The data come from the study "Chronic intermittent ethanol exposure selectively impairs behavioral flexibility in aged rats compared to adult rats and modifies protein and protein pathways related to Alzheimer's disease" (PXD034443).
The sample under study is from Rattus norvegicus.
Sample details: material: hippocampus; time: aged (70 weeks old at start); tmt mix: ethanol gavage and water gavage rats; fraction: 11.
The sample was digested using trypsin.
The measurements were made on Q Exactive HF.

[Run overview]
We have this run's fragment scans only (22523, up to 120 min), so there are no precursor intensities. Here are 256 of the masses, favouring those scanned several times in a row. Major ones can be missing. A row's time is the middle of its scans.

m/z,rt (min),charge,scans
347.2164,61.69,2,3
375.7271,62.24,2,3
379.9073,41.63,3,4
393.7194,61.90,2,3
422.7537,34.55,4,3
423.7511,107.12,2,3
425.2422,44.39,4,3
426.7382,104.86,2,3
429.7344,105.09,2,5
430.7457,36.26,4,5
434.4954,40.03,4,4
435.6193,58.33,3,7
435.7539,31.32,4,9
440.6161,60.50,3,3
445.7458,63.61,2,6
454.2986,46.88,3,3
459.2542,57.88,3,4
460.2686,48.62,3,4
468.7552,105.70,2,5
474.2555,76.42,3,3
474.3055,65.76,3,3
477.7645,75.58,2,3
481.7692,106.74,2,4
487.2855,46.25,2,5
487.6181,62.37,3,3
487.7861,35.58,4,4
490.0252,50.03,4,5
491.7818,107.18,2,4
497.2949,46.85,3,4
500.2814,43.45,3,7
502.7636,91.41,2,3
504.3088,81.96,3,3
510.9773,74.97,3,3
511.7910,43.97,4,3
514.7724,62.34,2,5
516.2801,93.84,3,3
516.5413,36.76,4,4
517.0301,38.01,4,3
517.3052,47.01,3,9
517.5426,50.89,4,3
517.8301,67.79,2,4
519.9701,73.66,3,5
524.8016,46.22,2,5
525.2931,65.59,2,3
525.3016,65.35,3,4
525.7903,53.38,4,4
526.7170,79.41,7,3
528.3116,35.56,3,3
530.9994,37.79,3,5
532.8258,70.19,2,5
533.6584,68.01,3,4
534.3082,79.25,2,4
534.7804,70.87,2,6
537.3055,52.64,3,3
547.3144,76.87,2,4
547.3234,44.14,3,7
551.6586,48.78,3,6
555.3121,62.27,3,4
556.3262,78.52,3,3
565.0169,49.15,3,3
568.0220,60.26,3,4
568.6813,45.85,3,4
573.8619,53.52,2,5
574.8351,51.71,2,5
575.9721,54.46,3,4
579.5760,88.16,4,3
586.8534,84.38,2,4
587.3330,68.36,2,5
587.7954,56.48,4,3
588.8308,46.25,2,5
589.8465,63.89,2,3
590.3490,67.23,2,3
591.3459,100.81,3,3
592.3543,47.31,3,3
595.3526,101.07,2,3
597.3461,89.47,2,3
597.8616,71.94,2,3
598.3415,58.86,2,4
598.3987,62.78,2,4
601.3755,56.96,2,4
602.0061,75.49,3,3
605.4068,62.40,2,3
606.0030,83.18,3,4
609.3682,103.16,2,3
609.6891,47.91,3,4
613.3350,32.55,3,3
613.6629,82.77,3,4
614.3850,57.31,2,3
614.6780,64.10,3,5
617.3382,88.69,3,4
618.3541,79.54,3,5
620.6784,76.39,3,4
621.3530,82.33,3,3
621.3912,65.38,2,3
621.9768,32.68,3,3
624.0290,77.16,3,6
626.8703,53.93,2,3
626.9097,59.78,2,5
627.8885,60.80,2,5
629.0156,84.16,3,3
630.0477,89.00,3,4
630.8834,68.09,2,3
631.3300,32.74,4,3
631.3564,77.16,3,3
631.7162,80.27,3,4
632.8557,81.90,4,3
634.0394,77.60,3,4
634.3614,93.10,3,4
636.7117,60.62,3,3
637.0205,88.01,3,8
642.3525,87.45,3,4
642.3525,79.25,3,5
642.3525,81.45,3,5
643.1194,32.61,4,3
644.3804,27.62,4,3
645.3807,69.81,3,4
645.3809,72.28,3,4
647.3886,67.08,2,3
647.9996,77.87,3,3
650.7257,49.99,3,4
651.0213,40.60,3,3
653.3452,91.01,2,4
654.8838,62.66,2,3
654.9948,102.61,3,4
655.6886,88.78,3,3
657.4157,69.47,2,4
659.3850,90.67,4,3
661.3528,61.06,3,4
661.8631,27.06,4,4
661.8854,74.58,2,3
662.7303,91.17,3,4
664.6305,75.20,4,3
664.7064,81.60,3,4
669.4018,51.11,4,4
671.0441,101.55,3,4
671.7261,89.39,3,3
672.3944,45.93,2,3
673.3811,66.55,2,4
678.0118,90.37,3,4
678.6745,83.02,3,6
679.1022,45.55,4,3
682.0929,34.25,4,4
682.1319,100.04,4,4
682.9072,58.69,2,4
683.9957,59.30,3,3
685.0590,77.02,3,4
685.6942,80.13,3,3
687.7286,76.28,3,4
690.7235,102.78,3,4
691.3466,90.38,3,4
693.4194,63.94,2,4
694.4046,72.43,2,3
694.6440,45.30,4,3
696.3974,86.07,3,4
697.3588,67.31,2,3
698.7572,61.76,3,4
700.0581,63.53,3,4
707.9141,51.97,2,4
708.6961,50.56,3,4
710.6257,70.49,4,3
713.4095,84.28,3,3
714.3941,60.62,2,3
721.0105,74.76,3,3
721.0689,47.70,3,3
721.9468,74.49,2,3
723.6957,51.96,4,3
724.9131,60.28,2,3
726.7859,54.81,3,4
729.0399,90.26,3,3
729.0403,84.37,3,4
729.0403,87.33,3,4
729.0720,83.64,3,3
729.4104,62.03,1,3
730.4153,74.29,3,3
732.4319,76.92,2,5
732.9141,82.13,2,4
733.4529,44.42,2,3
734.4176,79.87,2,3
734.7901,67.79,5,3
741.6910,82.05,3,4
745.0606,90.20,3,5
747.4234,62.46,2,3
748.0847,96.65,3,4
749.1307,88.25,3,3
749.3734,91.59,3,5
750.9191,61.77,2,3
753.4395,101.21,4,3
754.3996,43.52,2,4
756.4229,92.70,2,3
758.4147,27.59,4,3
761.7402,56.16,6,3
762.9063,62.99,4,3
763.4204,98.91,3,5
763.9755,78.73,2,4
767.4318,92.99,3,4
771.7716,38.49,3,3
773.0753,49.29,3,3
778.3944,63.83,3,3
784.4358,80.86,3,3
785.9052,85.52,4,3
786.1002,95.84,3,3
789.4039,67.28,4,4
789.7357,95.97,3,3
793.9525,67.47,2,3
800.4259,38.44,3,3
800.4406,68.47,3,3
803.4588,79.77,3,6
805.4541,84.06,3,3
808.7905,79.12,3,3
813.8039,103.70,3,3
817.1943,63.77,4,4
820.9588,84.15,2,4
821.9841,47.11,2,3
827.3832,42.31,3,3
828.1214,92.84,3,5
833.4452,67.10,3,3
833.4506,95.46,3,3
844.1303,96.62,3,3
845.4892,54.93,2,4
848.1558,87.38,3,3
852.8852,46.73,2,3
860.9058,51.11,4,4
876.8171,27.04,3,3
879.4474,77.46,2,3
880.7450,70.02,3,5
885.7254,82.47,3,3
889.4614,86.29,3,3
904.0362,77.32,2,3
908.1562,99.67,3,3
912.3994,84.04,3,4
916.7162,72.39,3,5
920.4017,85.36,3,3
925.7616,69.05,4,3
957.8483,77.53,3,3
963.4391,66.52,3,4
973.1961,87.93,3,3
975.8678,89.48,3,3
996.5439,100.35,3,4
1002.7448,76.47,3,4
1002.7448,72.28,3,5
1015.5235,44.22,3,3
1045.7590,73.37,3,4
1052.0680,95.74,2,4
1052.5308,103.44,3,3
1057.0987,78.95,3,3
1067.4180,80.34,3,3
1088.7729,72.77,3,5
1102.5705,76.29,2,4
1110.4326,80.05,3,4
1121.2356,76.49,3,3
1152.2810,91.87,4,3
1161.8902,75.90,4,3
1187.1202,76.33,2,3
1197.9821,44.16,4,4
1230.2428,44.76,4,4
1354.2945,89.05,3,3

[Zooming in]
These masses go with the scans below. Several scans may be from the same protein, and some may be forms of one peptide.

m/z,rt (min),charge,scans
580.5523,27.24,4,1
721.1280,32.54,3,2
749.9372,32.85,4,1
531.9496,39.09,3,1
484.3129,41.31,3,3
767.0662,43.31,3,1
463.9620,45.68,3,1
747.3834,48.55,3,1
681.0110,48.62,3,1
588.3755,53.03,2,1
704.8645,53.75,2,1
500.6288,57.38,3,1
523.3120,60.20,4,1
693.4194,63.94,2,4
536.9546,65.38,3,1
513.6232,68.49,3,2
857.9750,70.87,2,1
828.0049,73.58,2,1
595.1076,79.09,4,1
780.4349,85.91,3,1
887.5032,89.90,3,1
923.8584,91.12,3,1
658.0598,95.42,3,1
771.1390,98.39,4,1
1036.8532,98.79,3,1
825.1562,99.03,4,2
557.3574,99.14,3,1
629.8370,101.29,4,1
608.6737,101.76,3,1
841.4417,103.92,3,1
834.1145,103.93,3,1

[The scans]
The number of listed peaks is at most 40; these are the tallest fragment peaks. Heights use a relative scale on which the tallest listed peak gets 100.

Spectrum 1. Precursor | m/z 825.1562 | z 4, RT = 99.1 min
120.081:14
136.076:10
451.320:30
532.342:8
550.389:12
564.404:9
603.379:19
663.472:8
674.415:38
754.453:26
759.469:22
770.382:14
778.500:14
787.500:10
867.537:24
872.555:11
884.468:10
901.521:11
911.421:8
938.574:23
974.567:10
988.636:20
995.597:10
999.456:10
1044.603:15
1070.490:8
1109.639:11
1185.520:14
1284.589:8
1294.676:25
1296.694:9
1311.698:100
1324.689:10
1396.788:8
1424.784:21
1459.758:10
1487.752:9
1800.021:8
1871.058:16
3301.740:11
Ion assignments:
y8	911.421
b2	532.342
b3	603.379
b4	674.415
b5	787.500
b8	1044.603
imm. F	120.081
Peptide matches:
  (+304.21)-VQAALDAALQDEDEIQVDASSFESTANR [60%]
  something else [40%]

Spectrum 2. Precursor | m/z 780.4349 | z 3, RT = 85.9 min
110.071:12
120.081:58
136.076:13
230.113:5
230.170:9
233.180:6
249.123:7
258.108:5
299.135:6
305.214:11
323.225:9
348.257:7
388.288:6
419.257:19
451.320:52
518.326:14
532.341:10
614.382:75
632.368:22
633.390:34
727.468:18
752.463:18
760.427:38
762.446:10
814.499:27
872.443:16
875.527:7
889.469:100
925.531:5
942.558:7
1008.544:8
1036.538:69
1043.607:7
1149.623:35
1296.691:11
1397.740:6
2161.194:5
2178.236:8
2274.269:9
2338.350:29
Ion assignments:
y1	451.320
y2	614.382
y3	727.468
y4	814.499
y5	942.558
y6	1043.607
b1	419.257
b2	518.326
b3	632.368
b4	760.427
b5	889.469
b6	1036.538
b7	1149.623
b8	1296.691
b9	1397.740
y5-NH3	925.531
b5-NH3	872.443
a6	1008.544
internal TQ	230.113
internal FT	249.123
internal QE	258.108
imm. F	120.081
imm. Y	136.076
tag ion	305.214
Peptide matches:
  (+304.21)-NVNQEFLFTQSLYK(+304.21) [99%]

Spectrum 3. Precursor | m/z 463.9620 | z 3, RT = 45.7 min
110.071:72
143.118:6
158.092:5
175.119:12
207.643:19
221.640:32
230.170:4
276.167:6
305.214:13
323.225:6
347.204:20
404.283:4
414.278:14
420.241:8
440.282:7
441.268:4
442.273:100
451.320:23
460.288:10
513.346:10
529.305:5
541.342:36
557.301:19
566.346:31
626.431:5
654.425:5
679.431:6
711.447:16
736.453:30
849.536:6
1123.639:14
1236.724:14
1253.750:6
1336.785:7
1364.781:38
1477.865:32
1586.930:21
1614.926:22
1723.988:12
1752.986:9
Ion assignments:
y1	451.320
y2	566.346
y3	679.431
y4	736.453
y5	849.536
b1	442.273
b1++	221.640
b2	541.342
b3	654.425
b4	711.447
a1	414.278
a2	513.346
a3	626.431
imm. H	110.071
tag ion	305.214
Peptide matches:
  (+304.21)-HVLGLDK(+304.21) [99%]

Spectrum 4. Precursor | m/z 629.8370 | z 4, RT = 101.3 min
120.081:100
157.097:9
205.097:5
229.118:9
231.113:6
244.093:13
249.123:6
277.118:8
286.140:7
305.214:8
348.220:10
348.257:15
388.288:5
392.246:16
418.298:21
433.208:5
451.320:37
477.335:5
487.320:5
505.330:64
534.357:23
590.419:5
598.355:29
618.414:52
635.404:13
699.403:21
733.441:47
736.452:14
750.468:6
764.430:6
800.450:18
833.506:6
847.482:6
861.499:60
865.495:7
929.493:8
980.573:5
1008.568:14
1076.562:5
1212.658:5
Ion assignments:
y1	451.320
y2	598.355
y3	699.403
y4	800.450
y5	929.493
y6	1076.562
b1	392.246
b2	505.330
b3	618.414
b4	733.441
b5	861.499
b6	1008.568
b8	1212.658
y2-CH4SO	534.357
y3-CH4SO	635.404
y4-CH4SO	736.452
y5-CH4SO	865.495
b2-H2O	487.320
a2	477.335
a3	590.419
a5	833.506
a6	980.573
internal GV	157.097
internal FG	205.097
internal ID	229.118
internal DQ	244.093
internal EF-CO	249.123
internal EF	277.118
internal GVE	286.140
internal FGVE	433.208
imm. F	120.081
tag ion	305.214
Peptide matches:
  (+304.21)-SLIDQFFGVEFETTM(+15.99)K(+304.21) [99%]

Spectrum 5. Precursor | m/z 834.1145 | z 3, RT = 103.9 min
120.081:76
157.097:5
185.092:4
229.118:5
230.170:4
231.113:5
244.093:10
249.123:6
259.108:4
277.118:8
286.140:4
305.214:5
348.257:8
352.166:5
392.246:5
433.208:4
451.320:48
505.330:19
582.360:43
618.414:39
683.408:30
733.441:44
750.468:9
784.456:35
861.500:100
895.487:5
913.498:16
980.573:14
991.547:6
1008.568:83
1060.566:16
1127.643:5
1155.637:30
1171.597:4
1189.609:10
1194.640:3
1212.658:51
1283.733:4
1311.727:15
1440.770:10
Compared with scan 4, this peptide measures about 16.00 Da lighter. Recurring here: scan 4's b1, b2, b3, b4, b5, b6, b8 and y1. Moved by the same mass: scan 4's y2 to 582.360, y3 to 683.408, y4 to 784.456, y5 to 913.498, y6 to 1060.566.
Ion assignments:
y1	451.320
y2	582.360
y3	683.408
y4	784.456
y5	913.498
y6	1060.566
y7	1189.609
b1	392.246
b2	505.330
b3	618.414
b4	733.441
b5	861.500
b6	1008.568
b7	1155.637
b8	1212.658
b9	1311.727
b10	1440.770
y5-H2O	895.487
y7-H2O	1171.597
b6-NH3	991.547
b8-H2O	1194.640
a6	980.573
a7	1127.643
a9	1283.733
internal GV	157.097
internal ID	229.118
internal DQ	244.093
internal EF-CO	249.123
internal EF-H2O	259.108
internal EF	277.118
internal GVE	286.140
internal FFG	352.166
internal FGVE	433.208
imm. F	120.081
tag ion	305.214
Peptide matches:
  (+304.21)-SLIDQFFGVEFETTMK(+304.21) [99%]

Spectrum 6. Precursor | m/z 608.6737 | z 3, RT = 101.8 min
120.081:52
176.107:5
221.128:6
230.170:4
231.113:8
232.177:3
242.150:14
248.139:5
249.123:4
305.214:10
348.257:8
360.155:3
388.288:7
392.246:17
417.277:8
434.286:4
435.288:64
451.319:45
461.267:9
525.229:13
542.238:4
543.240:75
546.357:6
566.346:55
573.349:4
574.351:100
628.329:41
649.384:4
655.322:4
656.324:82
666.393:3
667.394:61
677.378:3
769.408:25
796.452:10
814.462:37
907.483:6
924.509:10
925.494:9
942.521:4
Ion assignments:
y1	451.319
y2	566.346
y3	667.394
y4	814.462
y5	942.521
b1	392.246
b2	543.240
b3	656.324
b4	769.408
y3-H2O	649.384
y4-H2O	796.452
y5-H2O	924.509
y5-NH3	925.494
b2-H2O	525.229
a3	628.329
internal FT-CO	221.128
internal FT-H2O	231.113
internal LQ	242.150
internal FT	249.123
imm. F	120.081
tag ion	305.214
Peptide matches:
  (+304.21)-SC(+47.98)LLLQFTDK(+304.21) [90%]

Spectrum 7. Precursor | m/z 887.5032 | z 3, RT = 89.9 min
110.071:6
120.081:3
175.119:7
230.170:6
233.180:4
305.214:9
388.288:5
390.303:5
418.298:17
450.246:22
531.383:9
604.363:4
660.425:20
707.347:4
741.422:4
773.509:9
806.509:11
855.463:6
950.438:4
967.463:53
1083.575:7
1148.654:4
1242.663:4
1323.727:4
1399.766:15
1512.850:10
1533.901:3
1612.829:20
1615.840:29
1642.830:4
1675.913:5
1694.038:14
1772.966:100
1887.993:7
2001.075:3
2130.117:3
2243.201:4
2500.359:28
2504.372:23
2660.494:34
Ion assignments:
y1	175.119
y3	450.246
y6	707.347
y8	967.463
y9	1399.766
y10	1512.850
y11	1675.913
y12	1772.966
y13	1887.993
y14	2001.075
y15	2130.117
y16	2243.201
b1	418.298
b2	531.383
b3	660.425
b4	773.509
b7	1148.654
b9	1694.038
y8-NH3	950.438
a1	390.303
p	2660.494
internal PYLK(+304.21)	806.509
imm. F	120.081
tag ion	305.214
Peptide matches:
  (+304.21)-LLEIDPYLK(+304.21)PYAADFQR [99%]

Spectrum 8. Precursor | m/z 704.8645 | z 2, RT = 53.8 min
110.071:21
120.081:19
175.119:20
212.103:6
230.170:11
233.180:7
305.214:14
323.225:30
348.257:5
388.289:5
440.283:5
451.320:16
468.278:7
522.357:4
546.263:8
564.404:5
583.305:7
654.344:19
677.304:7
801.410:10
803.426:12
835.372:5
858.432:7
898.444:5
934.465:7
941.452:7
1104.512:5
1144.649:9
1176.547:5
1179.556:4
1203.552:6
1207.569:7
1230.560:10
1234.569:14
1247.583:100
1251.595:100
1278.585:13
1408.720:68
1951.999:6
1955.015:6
Ion assignments:
y1	175.119
y8	941.452
b1	468.278
b4	803.426
b5	934.465
a1	440.283
p	1408.720
imm. F	120.081
tag ion	305.214
Peptide matches:
  (+304.21)-YTSFMQTAR [90%]
Looks chimeric with: (+304.21)-YDAFGEDSSSAMGAENR (3+, m/z 704.31): y5 546.263, b2 583.305, b3 654.344, y6 677.304, b4 801.410, y8 835.372, b5 858.432

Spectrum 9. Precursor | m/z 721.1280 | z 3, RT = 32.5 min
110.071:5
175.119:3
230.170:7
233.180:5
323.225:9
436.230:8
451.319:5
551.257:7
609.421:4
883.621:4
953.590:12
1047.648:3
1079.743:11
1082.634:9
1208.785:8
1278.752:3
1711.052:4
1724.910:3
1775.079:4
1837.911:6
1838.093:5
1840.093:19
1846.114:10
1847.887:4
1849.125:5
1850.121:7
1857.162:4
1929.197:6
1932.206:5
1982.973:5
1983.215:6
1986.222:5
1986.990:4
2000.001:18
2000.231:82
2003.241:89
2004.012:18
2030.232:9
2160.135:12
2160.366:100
Ion assignments:
y1	451.319
y2	883.621
y4	1079.743
y5	1208.785
b3	953.590
b4	1082.634
b6	1278.752
b7	1711.052
Peptide matches:
  (+304.21)-TK(+304.21)DEPVK(+304.21)K(+304.21) [90%]

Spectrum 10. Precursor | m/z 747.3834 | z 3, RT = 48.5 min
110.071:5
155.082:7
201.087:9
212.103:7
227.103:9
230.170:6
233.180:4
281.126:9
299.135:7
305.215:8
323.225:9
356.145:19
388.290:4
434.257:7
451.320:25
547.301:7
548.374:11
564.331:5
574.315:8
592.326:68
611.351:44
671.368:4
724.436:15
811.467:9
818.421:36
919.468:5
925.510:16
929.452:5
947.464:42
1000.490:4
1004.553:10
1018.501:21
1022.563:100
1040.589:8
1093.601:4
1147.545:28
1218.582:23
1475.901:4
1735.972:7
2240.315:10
Ion assignments:
y1	451.320
y2	611.351
y3	724.436
y4	811.467
y6	925.510
y7	1022.563
y8	1093.601
y8++	547.301
b1	434.257
b3	592.326
b5	818.421
b6	947.464
b7	1018.501
b8	1147.545
b9	1218.582
y7-H2O	1004.553
b3-H2O	574.315
b4-H2O	671.368
b6-H2O	929.452
b7-H2O	1000.490
a3	564.331
a6	919.468
internal PG	155.082
internal EA	201.087
internal PGG	212.103
internal PE	227.103
internal PGGS	299.135
internal PEE	356.145
tag ion	305.215
Peptide matches:
  (+304.21)-EGTPEEAEAPGGSLC(+57.02)K(+304.21) [99%]

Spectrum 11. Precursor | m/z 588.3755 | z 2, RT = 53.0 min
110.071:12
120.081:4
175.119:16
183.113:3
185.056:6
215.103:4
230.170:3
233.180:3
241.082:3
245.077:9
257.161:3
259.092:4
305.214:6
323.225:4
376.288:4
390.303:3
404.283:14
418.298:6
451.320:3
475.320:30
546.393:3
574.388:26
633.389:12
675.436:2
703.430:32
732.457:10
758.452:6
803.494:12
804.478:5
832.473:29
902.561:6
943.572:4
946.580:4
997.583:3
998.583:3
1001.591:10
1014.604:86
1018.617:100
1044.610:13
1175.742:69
Ion assignments:
y1	175.119
y7	758.452
b1	418.298
b3	633.389
b4	732.457
b5	803.494
b6	902.561
y2-NH3	257.161
a1	390.303
p	1175.742
tag ion	305.214
Peptide matches:
  (+304.21)-LTNVAVVR [90%]

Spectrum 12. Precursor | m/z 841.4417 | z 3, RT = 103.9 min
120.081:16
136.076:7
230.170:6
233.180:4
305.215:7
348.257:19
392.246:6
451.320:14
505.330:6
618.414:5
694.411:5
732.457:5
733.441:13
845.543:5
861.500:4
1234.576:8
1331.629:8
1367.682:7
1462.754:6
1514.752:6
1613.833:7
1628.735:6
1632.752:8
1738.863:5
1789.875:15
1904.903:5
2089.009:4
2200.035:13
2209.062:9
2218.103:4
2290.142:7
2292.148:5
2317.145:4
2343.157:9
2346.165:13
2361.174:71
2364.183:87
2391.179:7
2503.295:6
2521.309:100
Relative to scan 5, this peptide measures about 21.98 Da heavier. Shared peaks include scan 5's b1, b2, b3, b4, b5 and y1. Moved by the same mass: scan 5's b10 to 1462.754.
Ion assignments:
y1	451.320
y9	1367.682
y10	1514.752
y12	1789.875
y13	1904.903
b1	392.246
b2	505.330
b3	618.414
b4	733.441
b5	861.500
b10	1462.754
b12	1738.863
imm. F	120.081
tag ion	305.215
Peptide matches:
  (+304.21)-SLIDQFFGVEFETTMK(+304.21) with a sodium ion in place of a proton (+21.982 Da); the site is not settled [90%]

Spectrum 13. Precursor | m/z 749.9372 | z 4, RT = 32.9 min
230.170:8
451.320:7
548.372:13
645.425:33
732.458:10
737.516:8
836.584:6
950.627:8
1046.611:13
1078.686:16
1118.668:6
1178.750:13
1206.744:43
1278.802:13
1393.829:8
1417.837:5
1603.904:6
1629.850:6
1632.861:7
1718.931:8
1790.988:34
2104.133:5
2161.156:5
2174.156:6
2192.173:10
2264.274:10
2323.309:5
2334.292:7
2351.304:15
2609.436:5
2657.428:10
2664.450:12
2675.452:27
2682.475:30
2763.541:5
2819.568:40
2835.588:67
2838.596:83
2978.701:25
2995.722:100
Ion assignments:
y1	451.320
y2	548.372
y3	645.425
y4	732.458
y6	1278.802
y7	1393.829
y11	1790.988
y14	2161.156
b1	737.516
b2	836.584
b3	950.627
b4	1078.686
b5	1206.744
b7	1417.837
b9	1603.904
b10	1718.931
b13-H2O	2334.292
a5	1178.750
Peptide matches:
  (+304.21)-K(+304.21)VNQQPNAN(+0.98)DK(+304.21)NSPPK(+304.21) [95%]

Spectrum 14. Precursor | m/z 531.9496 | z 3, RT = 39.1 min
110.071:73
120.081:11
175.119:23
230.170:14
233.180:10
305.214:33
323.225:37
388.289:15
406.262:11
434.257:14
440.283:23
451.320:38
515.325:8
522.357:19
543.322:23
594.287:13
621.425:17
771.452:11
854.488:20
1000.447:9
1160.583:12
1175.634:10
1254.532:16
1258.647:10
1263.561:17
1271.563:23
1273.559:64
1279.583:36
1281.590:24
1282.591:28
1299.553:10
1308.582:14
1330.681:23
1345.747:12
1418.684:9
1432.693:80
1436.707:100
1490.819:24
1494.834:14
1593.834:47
Ion assignments: none
Peptide matches: not identified

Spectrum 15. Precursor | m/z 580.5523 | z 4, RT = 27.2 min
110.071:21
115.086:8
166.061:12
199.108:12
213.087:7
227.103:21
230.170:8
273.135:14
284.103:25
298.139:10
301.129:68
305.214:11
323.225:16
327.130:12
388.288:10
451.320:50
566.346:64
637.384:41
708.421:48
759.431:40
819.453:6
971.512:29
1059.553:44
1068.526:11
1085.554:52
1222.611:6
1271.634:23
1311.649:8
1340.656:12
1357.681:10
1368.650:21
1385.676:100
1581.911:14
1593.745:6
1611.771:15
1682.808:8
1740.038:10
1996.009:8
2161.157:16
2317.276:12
Ion assignments:
y1	451.320
y2	566.346
y3	637.384
y4	708.421
b2	301.129
b6	1059.553
b8	1271.634
b9	1385.676
b11	1611.771
b12	1682.808
y5-H2O	819.453
b9-NH3	1368.650
a2	273.135
a9	1357.681
internal PE-CO	199.108
internal PD	213.087
internal PE	227.103
internal PEA	298.139
internal NPD	327.130
internal PDK(+304.21)N	759.431
internal PDK(+304.21)NPD	971.512
imm. H	110.071
tag ion	305.214
Peptide matches:
  YHPDK(+304.21)NPDNPEAADK(+304.21) [99%]

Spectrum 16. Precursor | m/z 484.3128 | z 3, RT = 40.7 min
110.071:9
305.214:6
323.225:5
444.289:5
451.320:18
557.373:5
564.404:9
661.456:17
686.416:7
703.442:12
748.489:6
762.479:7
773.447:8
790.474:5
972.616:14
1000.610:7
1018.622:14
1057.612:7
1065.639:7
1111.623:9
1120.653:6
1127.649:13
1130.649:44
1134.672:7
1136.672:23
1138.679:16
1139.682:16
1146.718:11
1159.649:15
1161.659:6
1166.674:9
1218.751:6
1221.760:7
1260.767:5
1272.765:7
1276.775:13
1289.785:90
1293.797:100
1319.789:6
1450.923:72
Ion assignments:
y1	451.320
y2	564.404
y3	661.456
y4	748.489
b3	703.442
b4	790.474
b6	1000.610
b2-NH3	557.373
b3-NH3	686.416
b4-NH3	773.447
a4	762.479
a6	972.616
p	1450.923
tag ion	305.214
Peptide matches:
  (+304.21)-RIESPLK(+304.21) [99%]

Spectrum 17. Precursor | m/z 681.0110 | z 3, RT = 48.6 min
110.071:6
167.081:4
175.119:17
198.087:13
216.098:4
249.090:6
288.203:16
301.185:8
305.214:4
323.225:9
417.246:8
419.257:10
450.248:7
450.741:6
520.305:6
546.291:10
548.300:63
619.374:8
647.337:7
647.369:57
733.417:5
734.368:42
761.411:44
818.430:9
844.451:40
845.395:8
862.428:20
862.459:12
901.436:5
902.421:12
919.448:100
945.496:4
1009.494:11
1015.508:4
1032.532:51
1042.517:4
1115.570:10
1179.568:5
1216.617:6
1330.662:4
Ion assignments:
y1	175.119
y2	288.203
y3	417.246
y4	546.291
y5	647.337
y6	734.368
y7	862.428
y8	919.448
y9	1032.532
y10	1179.568
b1	419.257
b2	548.300
b3	647.369
b4	761.411
b5	862.459
b6	1009.494
y7-NH3	845.395
y8-H2O	901.436
y8-NH3	902.421
y9-NH3	1015.508
y10-CH4SO	1115.570
y11-CH4SO	1216.617
y12-CH4SO	1330.662
b5-H2O	844.451
b6-CH4SO	945.496
a2	520.305
a3	619.374
a4	733.417
internal NT-H2O	198.087
internal NT	216.098
internal TM(+15.99)	249.090
tag ion	305.214
Peptide matches:
  (+304.21)-NEVNTM(+15.99)LGQSTEELR [99%]

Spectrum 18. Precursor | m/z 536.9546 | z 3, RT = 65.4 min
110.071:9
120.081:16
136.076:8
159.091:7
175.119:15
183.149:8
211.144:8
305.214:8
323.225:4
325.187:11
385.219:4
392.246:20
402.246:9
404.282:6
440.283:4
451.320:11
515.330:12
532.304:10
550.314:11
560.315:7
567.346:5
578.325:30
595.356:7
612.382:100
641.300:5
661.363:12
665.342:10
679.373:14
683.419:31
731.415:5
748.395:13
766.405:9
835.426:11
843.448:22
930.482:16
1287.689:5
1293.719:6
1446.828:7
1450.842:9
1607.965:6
Ion assignments:
y1	175.119
y3	402.246
y4	515.330
y5	612.382
y6	683.419
y7	843.448
y8	930.482
b1	392.246
b2	578.325
b3	679.373
b4	766.405
y3-NH3	385.219
y5-NH3	595.356
b2-H2O	560.315
b3-H2O	661.363
b4-H2O	748.395
internal PL-CO	183.149
internal PL	211.144
internal PLN	325.187
imm. W	159.091
tag ion	305.214
Peptide matches:
  (+304.21)-SWTSC(+57.02)APLNIR [99%]

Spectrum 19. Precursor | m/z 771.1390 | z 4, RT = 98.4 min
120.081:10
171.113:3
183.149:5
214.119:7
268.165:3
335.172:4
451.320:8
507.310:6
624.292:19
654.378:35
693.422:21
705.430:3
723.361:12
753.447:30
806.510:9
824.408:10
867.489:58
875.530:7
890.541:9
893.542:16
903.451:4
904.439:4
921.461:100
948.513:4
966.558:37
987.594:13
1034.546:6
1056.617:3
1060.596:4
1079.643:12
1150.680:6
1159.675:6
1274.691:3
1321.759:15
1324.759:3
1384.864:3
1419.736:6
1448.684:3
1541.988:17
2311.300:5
Ion assignments:
y5	624.292
y6	723.361
y7	824.408
y8	921.461
y9	1034.546
b2	507.310
b3	654.378
b4	753.447
b5	867.489
b6	966.558
b7	1079.643
b8	1150.680
y8-H2O	903.451
y8-NH3	904.439
y13-CH4SO	1448.684
internal VN	214.119
imm. F	120.081
Peptide matches:
  (+304.21)-TTFVNVIASGQFSEDM(+15.99)IPTVGFNMR [99%]

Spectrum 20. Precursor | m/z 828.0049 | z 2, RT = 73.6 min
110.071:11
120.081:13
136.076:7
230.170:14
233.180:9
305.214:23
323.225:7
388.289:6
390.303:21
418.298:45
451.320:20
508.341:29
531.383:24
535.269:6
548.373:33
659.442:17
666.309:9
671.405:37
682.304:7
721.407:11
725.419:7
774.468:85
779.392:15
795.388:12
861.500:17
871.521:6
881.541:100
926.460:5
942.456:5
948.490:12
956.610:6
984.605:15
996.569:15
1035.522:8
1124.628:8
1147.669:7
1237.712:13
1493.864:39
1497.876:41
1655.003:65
Ion assignments:
y1	451.320
y2	508.341
y3	671.405
y5	881.541
y6	996.569
y7	1124.628
y8	1237.712
b1	418.298
b2	531.383
b3	659.442
b4	774.468
b5	871.521
b6	984.605
b7	1147.669
a1	390.303
a6	956.610
p	1655.003
imm. Y	136.076
tag ion	305.214
Peptide matches:
  (+304.21)-ILQDPIYGK(+304.21) [99%]
Looks chimeric with: (+304.21)-DDMIFEDC(+57.02)GSM(+15.99)PSEPK(+304.21) (3+, m/z 828.05): b2 535.269, y2 548.373, b3 666.309, b4 779.392, y5 861.500, b5 926.460

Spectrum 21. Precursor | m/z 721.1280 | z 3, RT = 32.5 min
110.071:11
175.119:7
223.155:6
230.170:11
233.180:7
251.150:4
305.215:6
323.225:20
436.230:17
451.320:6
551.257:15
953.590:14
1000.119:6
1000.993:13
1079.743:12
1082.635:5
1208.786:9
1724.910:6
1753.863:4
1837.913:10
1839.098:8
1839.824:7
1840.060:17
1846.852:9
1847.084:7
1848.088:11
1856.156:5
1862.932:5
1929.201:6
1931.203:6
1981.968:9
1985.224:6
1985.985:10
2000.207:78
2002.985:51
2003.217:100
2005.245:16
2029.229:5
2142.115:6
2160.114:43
The same precursor as scan 9 and at about the same time. Recurring here: that scan's b3, b4, y1, y4 and y5.
Ion assignments:
y1	451.320
y4	1079.743
y5	1208.786
b3	953.590
b4	1082.635
tag ion	305.215
Peptide matches:
  (+304.21)-TK(+304.21)DEPVK(+304.21)K(+304.21) [90%]

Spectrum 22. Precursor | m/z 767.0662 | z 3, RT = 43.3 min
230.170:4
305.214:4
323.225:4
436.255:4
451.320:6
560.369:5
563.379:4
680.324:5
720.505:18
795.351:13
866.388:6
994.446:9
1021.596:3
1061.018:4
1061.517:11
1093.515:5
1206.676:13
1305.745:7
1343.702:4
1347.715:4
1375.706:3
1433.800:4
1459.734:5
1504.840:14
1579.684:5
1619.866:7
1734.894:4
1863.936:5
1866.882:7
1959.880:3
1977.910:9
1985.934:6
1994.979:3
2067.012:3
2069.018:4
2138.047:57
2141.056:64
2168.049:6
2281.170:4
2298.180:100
Ion assignments:
y1	451.320
y3	720.505
y6	1021.596
y8	1206.676
y9	1305.745
y10	1433.800
y11	1504.840
y12	1619.866
y13	1734.894
y14	1863.936
b1	436.255
b3	680.324
b4	795.351
b5	866.388
b6	994.446
b7	1093.515
b12	1579.684
tag ion	305.214
Peptide matches:
  (+304.21)-MEDDAQVGQGEDLRK(+304.21) [99%]

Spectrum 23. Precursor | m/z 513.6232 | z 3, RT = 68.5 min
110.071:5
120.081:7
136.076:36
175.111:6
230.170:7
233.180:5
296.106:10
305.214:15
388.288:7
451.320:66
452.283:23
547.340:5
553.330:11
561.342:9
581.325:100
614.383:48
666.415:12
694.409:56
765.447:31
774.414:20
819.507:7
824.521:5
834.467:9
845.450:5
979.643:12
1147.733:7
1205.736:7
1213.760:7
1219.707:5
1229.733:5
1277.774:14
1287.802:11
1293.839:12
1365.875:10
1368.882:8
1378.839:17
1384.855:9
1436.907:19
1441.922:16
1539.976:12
Ion assignments:
y1	451.320
y2	614.383
y3	774.414
y4	845.450
b1	452.283
b2	581.325
b3	694.409
b4	765.447
a2	553.330
a3	666.415
imm. F	120.081
imm. Y	136.076
tag ion	305.214
Peptide matches:
  (+304.21)-FEIAC(+57.02)YK(+304.21) [99%]

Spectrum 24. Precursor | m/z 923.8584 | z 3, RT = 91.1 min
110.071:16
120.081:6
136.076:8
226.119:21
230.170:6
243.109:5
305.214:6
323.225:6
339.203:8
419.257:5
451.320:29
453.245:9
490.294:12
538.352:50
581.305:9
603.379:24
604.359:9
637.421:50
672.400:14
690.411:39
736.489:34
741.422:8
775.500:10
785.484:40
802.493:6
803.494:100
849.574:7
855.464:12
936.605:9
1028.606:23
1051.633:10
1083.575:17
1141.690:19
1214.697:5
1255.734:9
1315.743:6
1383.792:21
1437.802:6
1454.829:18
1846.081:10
Ion assignments:
y1	451.320
y2	538.352
y3	637.421
y4	736.489
y5	849.574
y6	936.605
y7	1051.633
y8	1214.697
y9	1315.743
b1	419.257
b2	490.294
b3	603.379
b4	690.411
b5	803.494
b7	1028.606
b8	1141.690
b9	1255.734
b10	1383.792
b11	1454.829
b4-H2O	672.400
b5-H2O	785.484
b11-NH3	1437.802
a5	775.500
internal PQ	226.119
internal NQ	243.109
internal LPQ	339.203
internal PQLN	453.245
internal PQLNQ	581.305
imm. Y	136.076
tag ion	305.214
Peptide matches:
  (+304.21)-NAISLPQLNQATYDSLVVSK(+304.21) [99%]

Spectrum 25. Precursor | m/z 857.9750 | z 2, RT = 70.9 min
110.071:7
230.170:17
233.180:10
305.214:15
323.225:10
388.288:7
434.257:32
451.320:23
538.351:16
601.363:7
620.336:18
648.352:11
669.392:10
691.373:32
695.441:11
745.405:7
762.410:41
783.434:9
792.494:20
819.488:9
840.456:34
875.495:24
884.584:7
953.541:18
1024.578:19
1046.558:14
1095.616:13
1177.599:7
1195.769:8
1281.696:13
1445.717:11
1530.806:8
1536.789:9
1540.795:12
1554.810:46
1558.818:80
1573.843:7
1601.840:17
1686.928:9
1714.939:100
Ion assignments:
y1	451.320
y2	538.351
y3	669.392
y4	783.434
y5	840.456
y6	953.541
y7	1024.578
y8	1095.616
y9	1281.696
b1	434.257
b2	620.336
b3	691.373
b4	762.410
b5	875.495
b7	1046.558
b8	1177.599
p	1714.939
tag ion	305.214
Peptide matches:
  (+304.21)-EWAALGNMSK(+304.21) [99%]

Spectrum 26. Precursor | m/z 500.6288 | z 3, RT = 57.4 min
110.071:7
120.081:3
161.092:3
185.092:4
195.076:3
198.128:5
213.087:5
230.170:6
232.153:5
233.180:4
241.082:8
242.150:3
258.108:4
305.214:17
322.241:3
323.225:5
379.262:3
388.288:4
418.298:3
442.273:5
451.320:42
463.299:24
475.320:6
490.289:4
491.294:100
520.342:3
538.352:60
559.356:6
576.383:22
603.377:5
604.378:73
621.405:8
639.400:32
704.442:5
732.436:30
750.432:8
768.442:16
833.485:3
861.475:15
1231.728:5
Ion assignments:
y1	451.320
y2	538.352
y3	639.400
y4	768.442
b1	491.294
b2	604.378
b3	732.436
b4	861.475
y2-H2O	520.342
y4-H2O	750.432
a1	463.299
a2	576.383
a3	704.442
a4	833.485
internal LQ	242.150
internal QE	258.108
tag ion	305.214
Peptide matches:
  (+304.21)-WLQETSK(+304.21) [99%]

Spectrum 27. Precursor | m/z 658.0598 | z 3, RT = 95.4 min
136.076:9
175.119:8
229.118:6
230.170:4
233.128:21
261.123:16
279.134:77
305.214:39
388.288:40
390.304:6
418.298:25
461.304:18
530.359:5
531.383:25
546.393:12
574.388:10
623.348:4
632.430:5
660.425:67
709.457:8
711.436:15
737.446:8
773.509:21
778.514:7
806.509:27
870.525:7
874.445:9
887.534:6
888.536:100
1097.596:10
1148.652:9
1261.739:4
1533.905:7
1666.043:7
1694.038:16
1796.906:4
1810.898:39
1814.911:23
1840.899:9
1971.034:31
Against scan 7, the neutral mass is about 688.33 Da lighter. Shared peaks include that scan's b1, b2, b3, b4, b7 and b9. Moved by the same mass: that scan's y8 to 279.134 (y2 here), y9 to 711.436 (y3 here).
Ion assignments:
y2	279.134
y3	711.436
b1	418.298
b2	531.383
b3	660.425
b4	773.509
b5	888.536
b7	1148.652
b8	1261.739
b9	1694.038
y2-H2O	261.123
y4-H2O	806.509
b5-H2O	870.525
b10-NH3++	887.534
a1	390.304
a3	632.430
a9	1666.043
internal ID	229.118
internal K(+304.21)P	530.359
internal LK(+304.21)	546.393
internal YLK(+304.21)	709.457
imm. Y	136.076
tag ion	305.214
Peptide matches:
  (+304.21)-LLEIDPYLK(+304.21)PY [99%]

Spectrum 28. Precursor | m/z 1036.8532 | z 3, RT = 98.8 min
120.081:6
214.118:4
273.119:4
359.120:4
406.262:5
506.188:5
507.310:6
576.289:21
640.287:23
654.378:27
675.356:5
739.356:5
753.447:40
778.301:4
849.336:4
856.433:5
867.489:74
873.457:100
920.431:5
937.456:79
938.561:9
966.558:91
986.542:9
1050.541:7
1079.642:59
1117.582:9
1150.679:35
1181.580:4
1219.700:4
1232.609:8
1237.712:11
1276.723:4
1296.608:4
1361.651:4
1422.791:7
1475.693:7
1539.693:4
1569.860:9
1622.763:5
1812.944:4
Ion assignments:
y5	640.287
y6	739.356
y8	937.456
y9	1050.541
y10	1181.580
y11	1296.608
y13	1539.693
b1	406.262
b2	507.310
b3	654.378
b4	753.447
b5	867.489
b6	966.558
b7	1079.642
b8	1150.679
b9	1237.712
b11	1422.791
b12	1569.860
b14	1812.944
y5-CH4SO	576.289
y6-CH4SO	675.356
y8-CH4SO	873.457
y8-NH3	920.431
y9-CH4SO	986.542
y10-CH4SO	1117.582
y11-CH4SO	1232.609
y12-CH4SO	1361.651
y13-CH4SO	1475.693
y14-CH4SO	1622.763
b9-H2O	1219.700
b10-H2O	1276.723
a6	938.561
internal VN	214.118
internal SGQ	273.119
internal NED	359.120
internal FNED	506.188
imm. F	120.081
Peptide matches:
  (+304.21)-TTFVNVIASGQFNEDMIPTVGFNM(+15.99)R [99%]

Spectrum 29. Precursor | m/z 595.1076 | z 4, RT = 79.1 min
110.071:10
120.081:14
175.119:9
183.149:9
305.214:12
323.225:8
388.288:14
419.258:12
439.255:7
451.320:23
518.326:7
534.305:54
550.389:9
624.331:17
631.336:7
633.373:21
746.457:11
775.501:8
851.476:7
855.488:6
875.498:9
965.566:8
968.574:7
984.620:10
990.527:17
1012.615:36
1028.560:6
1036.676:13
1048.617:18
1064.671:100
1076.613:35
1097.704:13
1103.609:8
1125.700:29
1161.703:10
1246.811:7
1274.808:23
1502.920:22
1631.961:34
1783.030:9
Ion assignments:
y1	175.119
y4	534.305
y5	633.373
y6	746.457
y7	875.498
y8	990.527
y9	1103.609
b1	419.258
b2	518.326
b4	1064.671
b6	1274.808
b8	1502.920
b9	1631.961
a4	1036.676
a6	1246.811
internal PLLD	439.255
tag ion	305.214
Peptide matches:
  (+304.21)-NVNK(+304.21)PLLDEIVPVYR [99%]

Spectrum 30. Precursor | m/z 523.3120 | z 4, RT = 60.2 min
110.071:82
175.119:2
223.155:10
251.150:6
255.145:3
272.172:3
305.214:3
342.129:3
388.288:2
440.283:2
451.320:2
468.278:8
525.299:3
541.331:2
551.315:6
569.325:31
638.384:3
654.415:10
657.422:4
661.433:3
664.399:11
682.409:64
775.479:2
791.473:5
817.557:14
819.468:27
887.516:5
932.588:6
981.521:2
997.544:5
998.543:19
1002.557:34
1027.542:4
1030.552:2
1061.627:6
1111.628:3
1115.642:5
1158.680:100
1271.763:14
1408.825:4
Ion assignments:
y1	175.119
y2	272.172
y4	817.557
y5	932.588
y6	1061.627
y7	1158.680
y8	1271.763
y9	1408.825
b1	468.278
b2	569.325
b3	682.409
b4	819.468
y2-NH3	255.145
b2-H2O	551.315
b3-H2O	664.399
a1	440.283
a2	541.331
a3	654.415
a4	791.473
internal IH-CO	223.155
internal IH	251.150
internal PED	342.129
internal PEDLK(+304.21)	887.516
imm. H	110.071
tag ion	305.214
Peptide matches:
  (+304.21)-YTIHIPEDLK(+304.21)PR [99%]

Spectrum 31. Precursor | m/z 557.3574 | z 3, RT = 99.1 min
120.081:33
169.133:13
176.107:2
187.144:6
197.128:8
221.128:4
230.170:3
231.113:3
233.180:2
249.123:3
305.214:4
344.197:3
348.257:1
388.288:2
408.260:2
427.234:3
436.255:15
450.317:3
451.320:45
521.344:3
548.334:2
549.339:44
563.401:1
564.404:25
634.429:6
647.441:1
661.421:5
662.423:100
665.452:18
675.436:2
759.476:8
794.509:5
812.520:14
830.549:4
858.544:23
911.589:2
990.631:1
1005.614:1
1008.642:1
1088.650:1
Ion assignments:
y1	451.320
y2	564.404
y3	665.452
y4	812.520
y5	911.589
y6	1008.642
b1	436.255
b2	549.339
b3	662.423
b4	759.476
b5	858.544
b6	1005.614
y3-H2O	647.441
y4-H2O	794.509
y6-H2O	990.631
b7-H2O	1088.650
a1	408.260
a2	521.344
a3	634.429
a5	830.549
internal PV-CO	169.133
internal PV	197.128
internal FT-CO	221.128
internal FT-H2O	231.113
internal FT	249.123
internal PVF	344.197
imm. F	120.081
tag ion	305.214
Peptide matches:
  (+304.21)-MLLPVFTLK(+304.21) [99%]

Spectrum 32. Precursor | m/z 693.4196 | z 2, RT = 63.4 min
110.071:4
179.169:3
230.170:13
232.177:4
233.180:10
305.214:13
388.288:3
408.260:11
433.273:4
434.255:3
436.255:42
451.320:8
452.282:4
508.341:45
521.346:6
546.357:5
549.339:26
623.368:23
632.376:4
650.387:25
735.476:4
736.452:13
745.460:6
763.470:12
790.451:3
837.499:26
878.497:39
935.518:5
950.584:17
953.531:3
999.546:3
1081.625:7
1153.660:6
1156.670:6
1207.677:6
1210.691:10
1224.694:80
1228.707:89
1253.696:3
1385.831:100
Ion assignments:
y1	451.320
y2	508.341
y3	623.368
y4	736.452
y5	837.499
y6	950.584
b1	436.255
b2	549.339
b3	650.387
b4	763.470
b5	878.497
b6	935.518
b3-H2O	632.376
b4-H2O	745.460
a1	408.260
a2	521.346
a4	735.476
p	1385.831
tag ion	305.214
Peptide matches:
  (+304.21)-MITIDGK(+304.21) [99%]

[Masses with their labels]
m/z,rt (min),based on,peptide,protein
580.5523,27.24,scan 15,YHPDK(+304.21)NPDNPEAADK(+304.21),Dnajc5
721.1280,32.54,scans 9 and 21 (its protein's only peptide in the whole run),(+304.21)-TK(+304.21)DEPVK(+304.21)K(+304.21),Nemf (rests on one peptide)
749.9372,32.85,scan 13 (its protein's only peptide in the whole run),(+304.21)-K(+304.21)VNQQPNAN(+0.98)DK(+304.21)NSPPK(+304.21),Usp14 (rests on one peptide)
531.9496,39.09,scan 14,unknown,-
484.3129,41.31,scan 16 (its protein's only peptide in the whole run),(+304.21)-RIESPLK(+304.21),Rae1 (rests on one peptide)
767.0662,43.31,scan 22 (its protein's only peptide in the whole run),(+304.21)-MEDDAQVGQGEDLRK(+304.21),Heca (rests on one peptide)
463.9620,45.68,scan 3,(+304.21)-HVLGLDK(+304.21),Dnajc5
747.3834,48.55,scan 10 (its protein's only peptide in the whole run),(+304.21)-EGTPEEAEAPGGSLC(+57.02)K(+304.21),Zbtb47 (rests on one peptide)
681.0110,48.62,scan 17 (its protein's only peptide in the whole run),(+304.21)-NEVNTM(+15.99)LGQSTEELR,Apoe (rests on one peptide)
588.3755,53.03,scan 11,(+304.21)-LTNVAVVR,Sbds
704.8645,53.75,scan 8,(+304.21)-YTSFMQTAR,Slc25a33
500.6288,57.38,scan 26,(+304.21)-WLQETSK(+304.21),Hcfc1
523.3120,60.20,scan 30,(+304.21)-YTIHIPEDLK(+304.21)PR,a variant or close relative of Aco1
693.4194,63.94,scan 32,(+304.21)-MITIDGK(+304.21),Rab2a
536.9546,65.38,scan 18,(+304.21)-SWTSC(+57.02)APLNIR,Ivns1abp
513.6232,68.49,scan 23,(+304.21)-FEIAC(+57.02)YK(+304.21),Sbds
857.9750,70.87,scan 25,(+304.21)-EWAALGNMSK(+304.21),Acbd3
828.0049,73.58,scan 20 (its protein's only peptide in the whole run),(+304.21)-ILQDPIYGK(+304.21),Vps8 (rests on one peptide)
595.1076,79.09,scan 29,(+304.21)-NVNK(+304.21)PLLDEIVPVYR,Acbd3
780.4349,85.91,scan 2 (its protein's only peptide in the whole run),(+304.21)-NVNQEFLFTQSLYK(+304.21),Ccdc39 (rests on one peptide)
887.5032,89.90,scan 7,(+304.21)-LLEIDPYLK(+304.21)PYAADFQR,Gbe1
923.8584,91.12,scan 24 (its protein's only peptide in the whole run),(+304.21)-NAISLPQLNQATYDSLVVSK(+304.21),Cdc42ep1 (rests on one peptide)
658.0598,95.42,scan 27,(+304.21)-LLEIDPYLK(+304.21)PY,Gbe1
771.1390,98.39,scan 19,(+304.21)-TTFVNVIASGQFSEDM(+15.99)IPTVGFNMR,Arl8b
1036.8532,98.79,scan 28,(+304.21)-TTFVNVIASGQFNEDMIPTVGFNM(+15.99)R,a variant or close relative of Arl8b
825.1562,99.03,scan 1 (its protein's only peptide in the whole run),(+304.21)-VQAALDAALQDEDEIQVDASSFESTANR (uncertain),"Kif3b, if the peptide is right (rests on one peptide)"
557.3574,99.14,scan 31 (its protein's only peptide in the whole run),(+304.21)-MLLPVFTLK(+304.21),Bbs2 (rests on one peptide)
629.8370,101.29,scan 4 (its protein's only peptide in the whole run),(+304.21)-SLIDQFFGVEFETTM(+15.99)K(+304.21),Usp14 (rests on one peptide)
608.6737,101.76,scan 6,(+304.21)-SC(+47.98)LLLQFTDK(+304.21),Rab2a
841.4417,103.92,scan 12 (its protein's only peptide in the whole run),"(+304.21)-SLIDQFFGVEFETTMK(+304.21), carrying a sodium ion in place of a proton (+21.982 Da) at an undetermined site",Usp14 (rests on one peptide)
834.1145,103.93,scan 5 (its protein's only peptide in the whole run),(+304.21)-SLIDQFFGVEFETTMK(+304.21),Usp14 (rests on one peptide)

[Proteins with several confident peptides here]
- Scans 3 and 15: 2 peptides of DnaJ homolog subfamily C member 5 (Dnajc5, P60905). These scans cover residues 18-24 and 42-56 of its 198 residues.
- Scans 4, 5, 12 and 13: 2 peptides of Ubiquitin carboxyl-terminal hydrolase (Usp14, Q5U2N2). These scans cover residues 241-256 and 381-396 of its 493 residues.
- Scans 6 and 32: 2 peptides of Ras-related protein Rab-2A (Rab2a, P05712). These scans cover residues 20-29 and 47-53 of its 212 residues.
- Scans 7 and 27: 2 peptides of 1,4-alpha-glucan branching enzyme (Gbe1, A0A0G2JTB2). These scans cover residues 31-47 of its 727 residues.
- Scans 11 and 23: 2 peptides of Ribosome maturation protein SBDS (Sbds, Q5RK30). These scans cover residues 12-19 and 27-33 of its 250 residues.
- Scans 19 and 28: 2 peptides of ADP-ribosylation factor-like protein 8B (Arl8b, Q66HA6) or of its close relatives.
- Scans 25 and 29: 2 peptides of Golgi resident protein GCP60 (Acbd3, Q7TNY6). These scans cover residues 142-151 and 468-482 of its 526 residues.